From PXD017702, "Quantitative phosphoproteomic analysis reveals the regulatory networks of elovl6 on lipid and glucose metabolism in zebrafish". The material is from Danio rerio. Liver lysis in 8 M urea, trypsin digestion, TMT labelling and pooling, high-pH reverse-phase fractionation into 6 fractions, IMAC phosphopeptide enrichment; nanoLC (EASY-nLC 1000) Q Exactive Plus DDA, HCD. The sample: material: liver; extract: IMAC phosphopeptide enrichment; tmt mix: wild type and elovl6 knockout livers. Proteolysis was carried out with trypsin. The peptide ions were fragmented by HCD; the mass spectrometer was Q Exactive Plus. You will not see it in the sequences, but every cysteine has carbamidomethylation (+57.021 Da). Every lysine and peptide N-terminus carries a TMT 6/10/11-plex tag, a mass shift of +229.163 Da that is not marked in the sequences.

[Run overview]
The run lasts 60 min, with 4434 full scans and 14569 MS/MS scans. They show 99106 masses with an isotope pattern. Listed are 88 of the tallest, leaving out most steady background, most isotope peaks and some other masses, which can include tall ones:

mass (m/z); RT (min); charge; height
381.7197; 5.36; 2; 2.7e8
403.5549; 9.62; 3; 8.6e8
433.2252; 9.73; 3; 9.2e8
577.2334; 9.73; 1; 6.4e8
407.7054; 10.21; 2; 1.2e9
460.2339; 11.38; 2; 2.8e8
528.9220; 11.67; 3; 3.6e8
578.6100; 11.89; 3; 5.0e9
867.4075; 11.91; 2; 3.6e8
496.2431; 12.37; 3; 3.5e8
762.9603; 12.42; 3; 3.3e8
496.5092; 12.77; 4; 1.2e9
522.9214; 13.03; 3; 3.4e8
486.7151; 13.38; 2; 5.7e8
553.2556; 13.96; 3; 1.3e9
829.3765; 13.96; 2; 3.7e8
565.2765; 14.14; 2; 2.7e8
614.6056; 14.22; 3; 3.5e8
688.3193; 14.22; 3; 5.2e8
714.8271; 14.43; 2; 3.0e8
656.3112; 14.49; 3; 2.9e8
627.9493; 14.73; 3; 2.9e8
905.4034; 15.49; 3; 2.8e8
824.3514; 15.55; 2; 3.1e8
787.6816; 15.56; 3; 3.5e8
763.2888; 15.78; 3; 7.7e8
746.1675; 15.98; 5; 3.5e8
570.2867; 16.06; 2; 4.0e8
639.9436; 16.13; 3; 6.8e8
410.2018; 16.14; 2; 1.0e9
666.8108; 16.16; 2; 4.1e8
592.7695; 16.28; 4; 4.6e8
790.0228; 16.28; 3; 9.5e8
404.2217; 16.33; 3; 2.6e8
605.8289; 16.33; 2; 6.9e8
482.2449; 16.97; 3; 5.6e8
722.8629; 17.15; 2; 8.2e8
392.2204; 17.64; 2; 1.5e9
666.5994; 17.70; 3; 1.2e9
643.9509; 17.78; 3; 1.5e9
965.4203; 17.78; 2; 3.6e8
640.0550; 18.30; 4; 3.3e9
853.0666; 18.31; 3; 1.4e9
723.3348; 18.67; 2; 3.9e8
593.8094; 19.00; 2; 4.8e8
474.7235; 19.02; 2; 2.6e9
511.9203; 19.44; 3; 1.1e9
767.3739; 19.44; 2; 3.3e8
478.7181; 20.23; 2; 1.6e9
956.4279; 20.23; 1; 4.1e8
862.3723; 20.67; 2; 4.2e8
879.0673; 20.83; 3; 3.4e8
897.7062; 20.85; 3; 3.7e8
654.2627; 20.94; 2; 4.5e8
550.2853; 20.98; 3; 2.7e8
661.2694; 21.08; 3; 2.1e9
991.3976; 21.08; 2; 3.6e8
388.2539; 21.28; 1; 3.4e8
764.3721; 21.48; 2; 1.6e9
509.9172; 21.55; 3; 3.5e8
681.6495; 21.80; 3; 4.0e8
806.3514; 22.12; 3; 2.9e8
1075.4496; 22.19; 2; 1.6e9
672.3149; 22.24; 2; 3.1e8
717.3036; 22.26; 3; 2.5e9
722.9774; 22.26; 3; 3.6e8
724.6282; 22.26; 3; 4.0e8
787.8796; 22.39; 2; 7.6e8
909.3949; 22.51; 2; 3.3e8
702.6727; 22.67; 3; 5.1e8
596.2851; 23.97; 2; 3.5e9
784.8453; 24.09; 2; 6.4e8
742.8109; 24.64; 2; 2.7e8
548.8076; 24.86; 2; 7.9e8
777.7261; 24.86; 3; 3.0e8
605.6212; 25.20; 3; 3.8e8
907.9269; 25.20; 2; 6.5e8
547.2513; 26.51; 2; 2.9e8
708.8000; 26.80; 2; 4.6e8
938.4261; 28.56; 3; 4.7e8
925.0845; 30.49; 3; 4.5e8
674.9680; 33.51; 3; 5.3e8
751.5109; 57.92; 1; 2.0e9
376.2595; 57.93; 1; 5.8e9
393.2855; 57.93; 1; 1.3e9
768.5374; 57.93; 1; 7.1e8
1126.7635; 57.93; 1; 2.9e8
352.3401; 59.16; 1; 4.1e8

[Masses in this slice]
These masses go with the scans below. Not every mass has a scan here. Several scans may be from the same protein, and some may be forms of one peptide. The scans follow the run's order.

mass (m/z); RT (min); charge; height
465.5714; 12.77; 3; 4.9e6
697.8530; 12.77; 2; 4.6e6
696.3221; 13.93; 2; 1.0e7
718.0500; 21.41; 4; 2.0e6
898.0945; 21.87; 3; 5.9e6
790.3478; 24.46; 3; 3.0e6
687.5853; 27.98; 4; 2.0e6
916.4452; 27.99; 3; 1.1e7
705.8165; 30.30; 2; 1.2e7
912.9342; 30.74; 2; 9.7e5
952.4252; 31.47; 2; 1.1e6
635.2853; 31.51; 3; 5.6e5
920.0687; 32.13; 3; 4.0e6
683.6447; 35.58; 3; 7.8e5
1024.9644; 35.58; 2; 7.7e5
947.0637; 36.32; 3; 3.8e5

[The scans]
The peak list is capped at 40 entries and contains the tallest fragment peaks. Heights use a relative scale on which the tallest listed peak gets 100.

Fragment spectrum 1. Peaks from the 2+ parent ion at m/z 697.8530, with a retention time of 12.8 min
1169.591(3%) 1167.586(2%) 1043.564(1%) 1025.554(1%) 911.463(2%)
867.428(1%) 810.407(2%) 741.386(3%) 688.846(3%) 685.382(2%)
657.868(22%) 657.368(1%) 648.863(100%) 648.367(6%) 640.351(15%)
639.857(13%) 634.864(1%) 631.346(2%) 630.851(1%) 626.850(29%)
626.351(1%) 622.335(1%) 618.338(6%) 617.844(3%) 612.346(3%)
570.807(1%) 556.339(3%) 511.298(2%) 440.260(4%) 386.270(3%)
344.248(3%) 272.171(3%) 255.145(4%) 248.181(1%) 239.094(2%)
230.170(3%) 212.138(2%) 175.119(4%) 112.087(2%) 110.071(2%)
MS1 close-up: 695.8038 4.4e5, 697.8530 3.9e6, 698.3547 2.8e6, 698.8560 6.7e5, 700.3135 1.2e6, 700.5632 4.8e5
Best candidate: RTS(ph)ETAPAPR
Match confidence: 90%
Other candidates: RT(ph)SETAPAPR (10%)
The fragments leave the site open.
Source protein: Osteoclast-stimulating factor 1 (grap2a, Q567F1)
Interpreted peaks for the leading candidate: precursor-H3PO4^2 = 648.863, y4 = 440.260, y2-NH3 = 255.145, y1 = 175.119, b3-H3PO4 = 556.339, precursor-H2O^2 = 688.846, y6 = 612.346, cleaved tag = 230.170, b1 = 386.270, y7 = 741.386, y2 = 272.171, y5 = 511.298, Imm-R-NH3 = 112.087, y9-H3PO4 = 911.463, y8-H3PO4 = 810.407, b4-H3PO4 = 685.382, b8-H3PO4 = 1025.554

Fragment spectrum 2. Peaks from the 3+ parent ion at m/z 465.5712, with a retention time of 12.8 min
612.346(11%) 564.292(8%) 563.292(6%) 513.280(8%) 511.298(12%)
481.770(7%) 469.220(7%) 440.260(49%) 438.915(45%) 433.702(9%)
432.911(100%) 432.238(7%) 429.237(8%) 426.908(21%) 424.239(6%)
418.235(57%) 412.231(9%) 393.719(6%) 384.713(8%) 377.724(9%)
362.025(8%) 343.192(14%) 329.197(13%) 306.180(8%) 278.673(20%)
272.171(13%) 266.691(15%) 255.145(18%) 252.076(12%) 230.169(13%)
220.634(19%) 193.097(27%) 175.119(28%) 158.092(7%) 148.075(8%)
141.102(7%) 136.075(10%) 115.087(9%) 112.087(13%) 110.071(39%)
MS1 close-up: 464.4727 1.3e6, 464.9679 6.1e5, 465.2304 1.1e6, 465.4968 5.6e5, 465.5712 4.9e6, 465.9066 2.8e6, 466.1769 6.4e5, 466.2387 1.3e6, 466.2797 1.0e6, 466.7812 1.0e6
The same neutral mass as scan 1, at another charge and at about the same time. Shared peaks include that scan's y1, y2, y4, y5 and y6.
Best candidate: RTS(ph)ETAPAPR
Match confidence: 80%
Other candidates: RT(ph)SETAPAPR (15%)
The fragments leave the site open.
Source protein: Osteoclast-stimulating factor 1 (grap2a, Q567F1)
Interpreted peaks for the leading candidate: precursor-H3PO4^3 = 432.911, y4 = 440.260, y1 = 175.119, b3-H3PO4^2 = 278.673, y4^2 = 220.634, y2-NH3 = 255.145, b4-H3PO4^2 = 343.192, y2 = 272.171, Imm-R-NH3 = 112.087, cleaved tag = 230.169, y5 = 511.298, y6 = 612.346, b5-H2O^2 = 433.702, b8-H3PO4^2 = 513.280, b6-H3PO4^2 = 429.237, y1-NH3 = 158.092, b6-H2O^2 = 469.220, b5-H3PO4^2 = 393.719

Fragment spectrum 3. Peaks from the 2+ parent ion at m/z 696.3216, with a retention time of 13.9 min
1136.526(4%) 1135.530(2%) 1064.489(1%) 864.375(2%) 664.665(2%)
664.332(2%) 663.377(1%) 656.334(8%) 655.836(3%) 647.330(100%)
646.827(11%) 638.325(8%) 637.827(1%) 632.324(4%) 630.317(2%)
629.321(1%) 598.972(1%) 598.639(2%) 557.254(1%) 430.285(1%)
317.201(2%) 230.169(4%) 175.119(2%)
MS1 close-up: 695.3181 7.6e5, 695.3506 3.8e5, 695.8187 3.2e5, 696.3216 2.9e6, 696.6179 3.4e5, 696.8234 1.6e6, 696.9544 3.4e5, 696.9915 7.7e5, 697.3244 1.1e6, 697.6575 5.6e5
Best candidate: SIS(ph)GSGSTSGSR
Match confidence: 10%
Other candidates: SISGS(ph)GSTSGSR (5%); SISGSGS(ph)TSGSR (5%); SISGSGSTS(ph)GSR (5%); another sequence or form (75%)
The fragments leave the site open.
Source protein: Plectin (pleca, A0A8M9P1W1), if the peptide is right
Interpreted peaks for the leading candidate: precursor-H3PO4^2 = 647.330, cleaved tag = 230.169, y1 = 175.119, b1 = 317.201, y10-H3PO4 = 864.375, b2 = 430.285

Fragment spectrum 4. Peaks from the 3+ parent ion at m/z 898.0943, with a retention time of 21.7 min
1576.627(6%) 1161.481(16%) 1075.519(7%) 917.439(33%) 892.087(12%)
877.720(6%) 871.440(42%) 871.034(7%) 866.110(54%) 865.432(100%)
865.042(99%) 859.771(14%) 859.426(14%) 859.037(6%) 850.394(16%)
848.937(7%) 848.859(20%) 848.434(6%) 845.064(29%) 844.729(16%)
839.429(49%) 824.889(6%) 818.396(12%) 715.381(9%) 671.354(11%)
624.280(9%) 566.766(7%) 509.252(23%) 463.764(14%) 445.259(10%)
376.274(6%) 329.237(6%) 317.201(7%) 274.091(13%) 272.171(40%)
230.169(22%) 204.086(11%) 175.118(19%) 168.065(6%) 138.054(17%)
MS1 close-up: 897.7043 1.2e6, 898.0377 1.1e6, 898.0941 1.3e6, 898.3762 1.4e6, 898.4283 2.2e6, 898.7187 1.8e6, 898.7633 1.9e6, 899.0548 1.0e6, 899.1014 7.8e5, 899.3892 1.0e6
Best candidate: SQPEVRPPPGGGYGS(ph)PQTSSQNR
Match confidence: 90%
Source protein: Osteoclast-stimulating factor 1 (grap2a, Q567F1)
Interpreted peaks: precursor-H3PO4^3 = 865.432, b15-H3PO4^2 = 839.429, y8 = 917.439, cleaved tag = 230.169, y1 = 175.118, b6^2 = 463.764, precursor-H2O^3 = 892.087, b4 = 671.354, b2 = 445.259, y21-H3PO4^2 = 1075.519, b1 = 317.201

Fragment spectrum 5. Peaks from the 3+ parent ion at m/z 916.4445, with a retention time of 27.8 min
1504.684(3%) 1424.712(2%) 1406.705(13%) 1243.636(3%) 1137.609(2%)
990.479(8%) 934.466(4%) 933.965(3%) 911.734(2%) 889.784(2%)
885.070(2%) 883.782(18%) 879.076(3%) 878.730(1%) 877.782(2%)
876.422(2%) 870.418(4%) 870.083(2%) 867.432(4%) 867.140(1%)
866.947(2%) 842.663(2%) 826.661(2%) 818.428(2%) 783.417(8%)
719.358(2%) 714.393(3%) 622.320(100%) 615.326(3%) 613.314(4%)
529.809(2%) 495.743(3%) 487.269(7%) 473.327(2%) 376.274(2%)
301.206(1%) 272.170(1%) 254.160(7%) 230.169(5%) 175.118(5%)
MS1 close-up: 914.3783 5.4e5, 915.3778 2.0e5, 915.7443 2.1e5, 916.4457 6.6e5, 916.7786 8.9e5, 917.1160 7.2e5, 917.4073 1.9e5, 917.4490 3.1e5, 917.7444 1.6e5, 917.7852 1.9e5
Best candidate: AADQVS(ph)PLGSPGDPRPPVSSSSSSR
Match confidence: 85%
Other candidates: another sequence or form (15%)
Source protein: TOM1-like protein 2 (tom1l2a, E7FC90)
Interpreted peaks: y12^2 = 622.320, precursor-H3PO4^3 = 883.782, b13-H3PO4 = 1406.705, b6-H3PO4 = 783.417, y10 = 990.479, b3 = 487.269, int(PR) = 254.160, cleaved tag = 230.169, y1 = 175.118, y12-H2O^2 = 613.314, y19^2 isotope = 934.466, b15-H2O^2 = 870.418, b13 = 1504.684, y10^2 = 495.743, y12 = 1243.636, y19^2 = 933.965, b5 = 714.393, b4 = 615.326, b10-H3PO4 = 1137.609, b1 = 301.206

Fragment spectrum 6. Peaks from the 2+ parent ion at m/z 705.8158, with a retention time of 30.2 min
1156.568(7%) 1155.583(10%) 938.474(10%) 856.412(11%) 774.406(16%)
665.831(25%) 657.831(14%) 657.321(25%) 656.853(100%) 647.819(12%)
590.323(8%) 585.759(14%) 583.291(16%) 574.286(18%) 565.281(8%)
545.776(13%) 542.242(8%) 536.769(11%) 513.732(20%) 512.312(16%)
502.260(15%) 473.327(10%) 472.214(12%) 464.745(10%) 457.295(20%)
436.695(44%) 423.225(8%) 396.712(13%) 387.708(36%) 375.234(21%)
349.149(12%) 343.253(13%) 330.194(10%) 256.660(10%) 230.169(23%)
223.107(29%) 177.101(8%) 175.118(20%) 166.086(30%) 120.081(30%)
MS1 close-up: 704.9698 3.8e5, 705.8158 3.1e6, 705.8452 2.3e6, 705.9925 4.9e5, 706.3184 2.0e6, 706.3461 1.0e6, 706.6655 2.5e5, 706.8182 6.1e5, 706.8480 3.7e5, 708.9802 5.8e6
Best candidate: RGS(ph)FDATGSGF
Match confidence: 99%
Source protein: Plectin (pleca, A0A8M9P1W1)
Interpreted peaks: b5^2 = 436.695, b5-H3PO4^2 = 387.708, y1 = 166.086, Imm-F = 120.081, y2 = 223.107, cleaved tag = 230.169, b7-H2O^2 = 513.732, b10-H3PO4^2 = 574.286, b5-H3PO4 = 774.406, b3-H3PO4 = 512.312, b8-H3PO4^2 = 502.260, b9-H2O^2 = 585.759, b9-H3PO4^2 = 545.776, y4-H2O = 349.149, b6^2 = 472.214, b8-H2O^2 = 542.242, b6-H3PO4^2 = 423.225

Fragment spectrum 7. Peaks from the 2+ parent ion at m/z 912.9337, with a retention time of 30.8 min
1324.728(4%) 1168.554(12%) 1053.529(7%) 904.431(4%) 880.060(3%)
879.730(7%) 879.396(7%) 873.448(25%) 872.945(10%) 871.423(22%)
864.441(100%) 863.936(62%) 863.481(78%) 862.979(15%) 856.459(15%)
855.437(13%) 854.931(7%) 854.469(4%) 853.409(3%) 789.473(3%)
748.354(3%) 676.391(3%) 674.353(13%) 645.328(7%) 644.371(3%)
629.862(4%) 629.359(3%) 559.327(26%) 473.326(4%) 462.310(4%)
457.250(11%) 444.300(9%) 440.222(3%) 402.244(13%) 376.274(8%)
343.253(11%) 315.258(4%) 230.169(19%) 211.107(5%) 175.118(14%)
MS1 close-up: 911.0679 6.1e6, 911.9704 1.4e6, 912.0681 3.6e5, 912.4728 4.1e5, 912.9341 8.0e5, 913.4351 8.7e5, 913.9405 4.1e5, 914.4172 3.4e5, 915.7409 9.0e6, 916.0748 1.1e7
Best candidate: LTNDIS(ph)PESTPGAGR selected as M+1
Match confidence: 75%
Other candidates: another sequence or form (25%)
Source protein: Pericentriolar material 1 protein isoform X1 (pcm1, A0AC58GAP5), if the peptide is right
Interpreted peaks: y9 = 871.423, cleaved tag = 230.169, y1 = 175.118, y12-H3PO4 = 1168.554, b1 = 343.253, y5 = 457.250, b2 = 444.300, y11-H3PO4 = 1053.529, y7 = 645.328, a1 = 315.258, y5-NH3 = 440.222, y9-H2O = 853.409

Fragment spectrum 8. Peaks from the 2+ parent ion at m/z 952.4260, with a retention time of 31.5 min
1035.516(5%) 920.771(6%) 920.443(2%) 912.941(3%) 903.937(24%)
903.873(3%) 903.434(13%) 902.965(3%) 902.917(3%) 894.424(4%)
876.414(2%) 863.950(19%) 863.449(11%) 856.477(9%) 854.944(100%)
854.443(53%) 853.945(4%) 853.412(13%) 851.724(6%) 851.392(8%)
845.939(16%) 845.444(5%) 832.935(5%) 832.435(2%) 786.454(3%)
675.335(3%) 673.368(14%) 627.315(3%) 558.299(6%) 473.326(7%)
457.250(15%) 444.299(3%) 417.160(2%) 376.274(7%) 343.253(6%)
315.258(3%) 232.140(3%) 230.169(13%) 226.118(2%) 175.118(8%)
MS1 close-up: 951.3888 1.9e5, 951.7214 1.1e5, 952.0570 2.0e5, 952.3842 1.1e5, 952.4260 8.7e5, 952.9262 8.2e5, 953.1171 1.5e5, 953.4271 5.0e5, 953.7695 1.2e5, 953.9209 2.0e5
Best candidate: LTNDIS(ph)PES(ph)TPGAGR
Match confidence: 85%
Other candidates: LTNDIS(ph)PEST(ph)PGAGR (10%)
The fragments leave the site open.
Source protein: Pericentriolar material 1 protein isoform X1 (pcm1, A0AC58GAP5)
Interpreted peaks for the leading candidate: precursor-H3PO4^2 isotope = 903.937, y5 = 457.250, b4 = 673.368, cleaved tag = 230.169, precursor-H3PO4^2 = 903.434, y9-H3PO4 = 853.412, y1 = 175.118, y6 = 558.299, b1 = 343.253, y7-H3PO4 = 627.315, b2 = 444.299, b5 = 786.454, a1 = 315.258, y2 = 232.140, int(PGA) = 226.118

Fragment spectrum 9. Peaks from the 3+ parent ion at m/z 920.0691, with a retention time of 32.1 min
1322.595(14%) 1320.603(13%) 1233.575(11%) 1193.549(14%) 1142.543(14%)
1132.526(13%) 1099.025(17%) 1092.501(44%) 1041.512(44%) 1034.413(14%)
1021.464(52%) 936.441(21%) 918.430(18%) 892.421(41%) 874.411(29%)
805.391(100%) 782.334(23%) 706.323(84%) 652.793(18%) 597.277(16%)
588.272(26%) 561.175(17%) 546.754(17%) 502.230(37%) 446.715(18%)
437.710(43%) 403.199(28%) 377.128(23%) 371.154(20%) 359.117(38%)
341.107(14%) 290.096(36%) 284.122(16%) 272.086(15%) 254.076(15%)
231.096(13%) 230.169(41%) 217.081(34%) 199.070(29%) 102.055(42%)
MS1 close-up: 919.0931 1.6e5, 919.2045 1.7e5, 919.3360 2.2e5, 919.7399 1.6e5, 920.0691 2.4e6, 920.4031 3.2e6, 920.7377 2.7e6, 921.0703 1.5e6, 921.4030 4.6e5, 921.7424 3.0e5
Best candidate: EMSEVSEATESTDVKDSSS(ph)DS
Match confidence: 85%
Other candidates: EMSEVSEATESTDVKDSS(ph)SDS (10%)
The fragments leave the site open.
Source protein: N-terminal amino-acid N(alpha)-acetyltransferase NatA (naa10, Q7T3B8)
Interpreted peaks for the leading candidate: b5 = 805.391, b4 = 706.323, b7 = 1021.464, b15^2 = 1041.512, b8 = 1092.501, Imm-E = 102.055, b6 = 892.421, cleaved tag = 230.169, y3-H3PO4 = 290.096, int(SE) = 217.081, int(SE-H2O) = 199.070, b6-H2O = 874.411, y4-H3PO4 = 377.128, y7-H3PO4 = 936.441, b16^2 = 1099.025, b9 = 1193.549, y7 = 1034.413, b17^2 = 1142.543, b10 = 1322.595, int(TE) = 231.096

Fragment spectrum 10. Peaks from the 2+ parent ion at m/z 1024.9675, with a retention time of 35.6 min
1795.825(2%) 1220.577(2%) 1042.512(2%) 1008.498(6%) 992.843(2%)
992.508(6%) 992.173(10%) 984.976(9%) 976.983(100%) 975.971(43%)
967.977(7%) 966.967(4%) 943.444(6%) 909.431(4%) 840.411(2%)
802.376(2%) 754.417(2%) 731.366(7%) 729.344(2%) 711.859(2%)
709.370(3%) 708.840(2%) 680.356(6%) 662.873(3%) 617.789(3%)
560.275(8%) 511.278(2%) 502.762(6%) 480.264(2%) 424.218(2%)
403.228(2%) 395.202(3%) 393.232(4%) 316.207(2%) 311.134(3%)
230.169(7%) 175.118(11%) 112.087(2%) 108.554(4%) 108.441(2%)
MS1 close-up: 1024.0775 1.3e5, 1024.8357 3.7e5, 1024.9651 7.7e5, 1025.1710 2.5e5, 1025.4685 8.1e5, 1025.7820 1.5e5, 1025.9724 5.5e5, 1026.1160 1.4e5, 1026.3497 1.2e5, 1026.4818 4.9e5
Best candidate: YSTQMS(ph)VPDQAELDR
Match confidence: 99%
Source protein: Pericentriolar material 1 protein isoform X1 (pcm1, A0AC58GAP5)
Interpreted peaks: precursor-H3PO4^2 = 975.971, y1 = 175.118, cleaved tag = 230.169, y6 = 731.366, y8 = 943.444, b7-H3PO4 = 1008.498, b6-H3PO4 = 909.431, b1 = 393.232, b4 = 709.370, b9-H3PO4 = 1220.577, y9 = 1042.512, y3 = 403.228, b2 = 480.264, b5 = 840.411, Imm-R-NH3 = 112.087

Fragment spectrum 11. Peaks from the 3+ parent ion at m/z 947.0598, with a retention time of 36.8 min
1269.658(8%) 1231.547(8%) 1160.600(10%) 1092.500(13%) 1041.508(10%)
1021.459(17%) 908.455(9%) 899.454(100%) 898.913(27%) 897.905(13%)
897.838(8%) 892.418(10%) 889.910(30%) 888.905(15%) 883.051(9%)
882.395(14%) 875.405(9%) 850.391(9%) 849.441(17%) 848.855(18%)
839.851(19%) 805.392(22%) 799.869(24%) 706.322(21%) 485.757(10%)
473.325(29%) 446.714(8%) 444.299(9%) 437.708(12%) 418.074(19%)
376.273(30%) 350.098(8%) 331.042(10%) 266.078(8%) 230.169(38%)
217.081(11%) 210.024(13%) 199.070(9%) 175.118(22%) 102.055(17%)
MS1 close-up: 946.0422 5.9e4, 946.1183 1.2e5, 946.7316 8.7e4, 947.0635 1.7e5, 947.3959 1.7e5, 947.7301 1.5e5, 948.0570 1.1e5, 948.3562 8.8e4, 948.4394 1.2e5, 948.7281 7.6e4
Best candidate: EMSEVSEATESTDVKDS(ph)S(ph)SDS selected as M+1
Match confidence: 25%
Other candidates: EMSEVSEATESTDVKDS(ph)SS(ph)DS selected as M+1 (25%); EMSEVSEATESTDVKDSS(ph)S(ph)DS selected as M+1 (20%); another sequence or form (30%)
The fragments leave the site open.
Source protein: N-terminal amino-acid N(alpha)-acetyltransferase NatA (naa10, Q7T3B8), if the peptide is right
Interpreted peaks for the leading candidate: cleaved tag = 230.169, b5 = 805.392, b4 = 706.322, b7 = 1021.459, Imm-E = 102.055, b8 = 1092.500, b15^2 = 1041.508, b6 = 892.418

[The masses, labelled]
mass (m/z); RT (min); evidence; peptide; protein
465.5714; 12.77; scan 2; RTS(ph)ETAPAPR (site uncertain); grap2a
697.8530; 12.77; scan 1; RTS(ph)ETAPAPR (site uncertain); grap2a
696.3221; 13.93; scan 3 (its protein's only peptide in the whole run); SIS(ph)GSGSTSGSR (only a guess); pleca, if the peptide is right (rests on one peptide)
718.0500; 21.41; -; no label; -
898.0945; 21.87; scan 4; SQPEVRPPPGGGYGS(ph)PQTSSQNR; grap2a
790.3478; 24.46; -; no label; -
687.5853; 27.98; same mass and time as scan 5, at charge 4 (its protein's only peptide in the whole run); AADQVS(ph)PLGSPGDPRPPVSSSSSSR; tom1l2a (rests on one peptide)
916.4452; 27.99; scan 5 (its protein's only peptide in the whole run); AADQVS(ph)PLGSPGDPRPPVSSSSSSR; tom1l2a (rests on one peptide)
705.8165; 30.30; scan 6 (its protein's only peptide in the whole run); RGS(ph)FDATGSGF; pleca (rests on one peptide)
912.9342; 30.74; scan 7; LTNDIS(ph)PESTPGAGR selected as M+1 (uncertain); pcm1, if the peptide is right
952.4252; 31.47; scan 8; LTNDIS(ph)PES(ph)TPGAGR (site uncertain); pcm1
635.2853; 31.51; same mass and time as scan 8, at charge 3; LTNDIS(ph)PES(ph)TPGAGR (site uncertain); pcm1
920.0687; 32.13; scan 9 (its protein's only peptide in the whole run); EMSEVSEATESTDVKDSSS(ph)DS (site uncertain); naa10 (rests on one peptide)
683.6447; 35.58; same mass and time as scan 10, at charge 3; YSTQMS(ph)VPDQAELDR; pcm1
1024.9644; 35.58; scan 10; YSTQMS(ph)VPDQAELDR; pcm1
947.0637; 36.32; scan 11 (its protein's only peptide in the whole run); EMSEVSEATESTDVKDS(ph)S(ph)SDS selected as M+1 (only a guess); naa10, if the peptide is right (rests on one peptide)

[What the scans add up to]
- Scans 1, 2 and 4: 2 peptides of Osteoclast-stimulating factor 1 (grap2a, Q567F1). These scans cover residues 161-183 and 218-227 of its 284 residues.
- Scans 8 and 10: 2 peptides of Pericentriolar material 1 protein isoform X1 (pcm1, A0AC58GAP5). These scans cover residues 62-76 and 90-104 of its 2062 residues. Scan 7 may belong here too.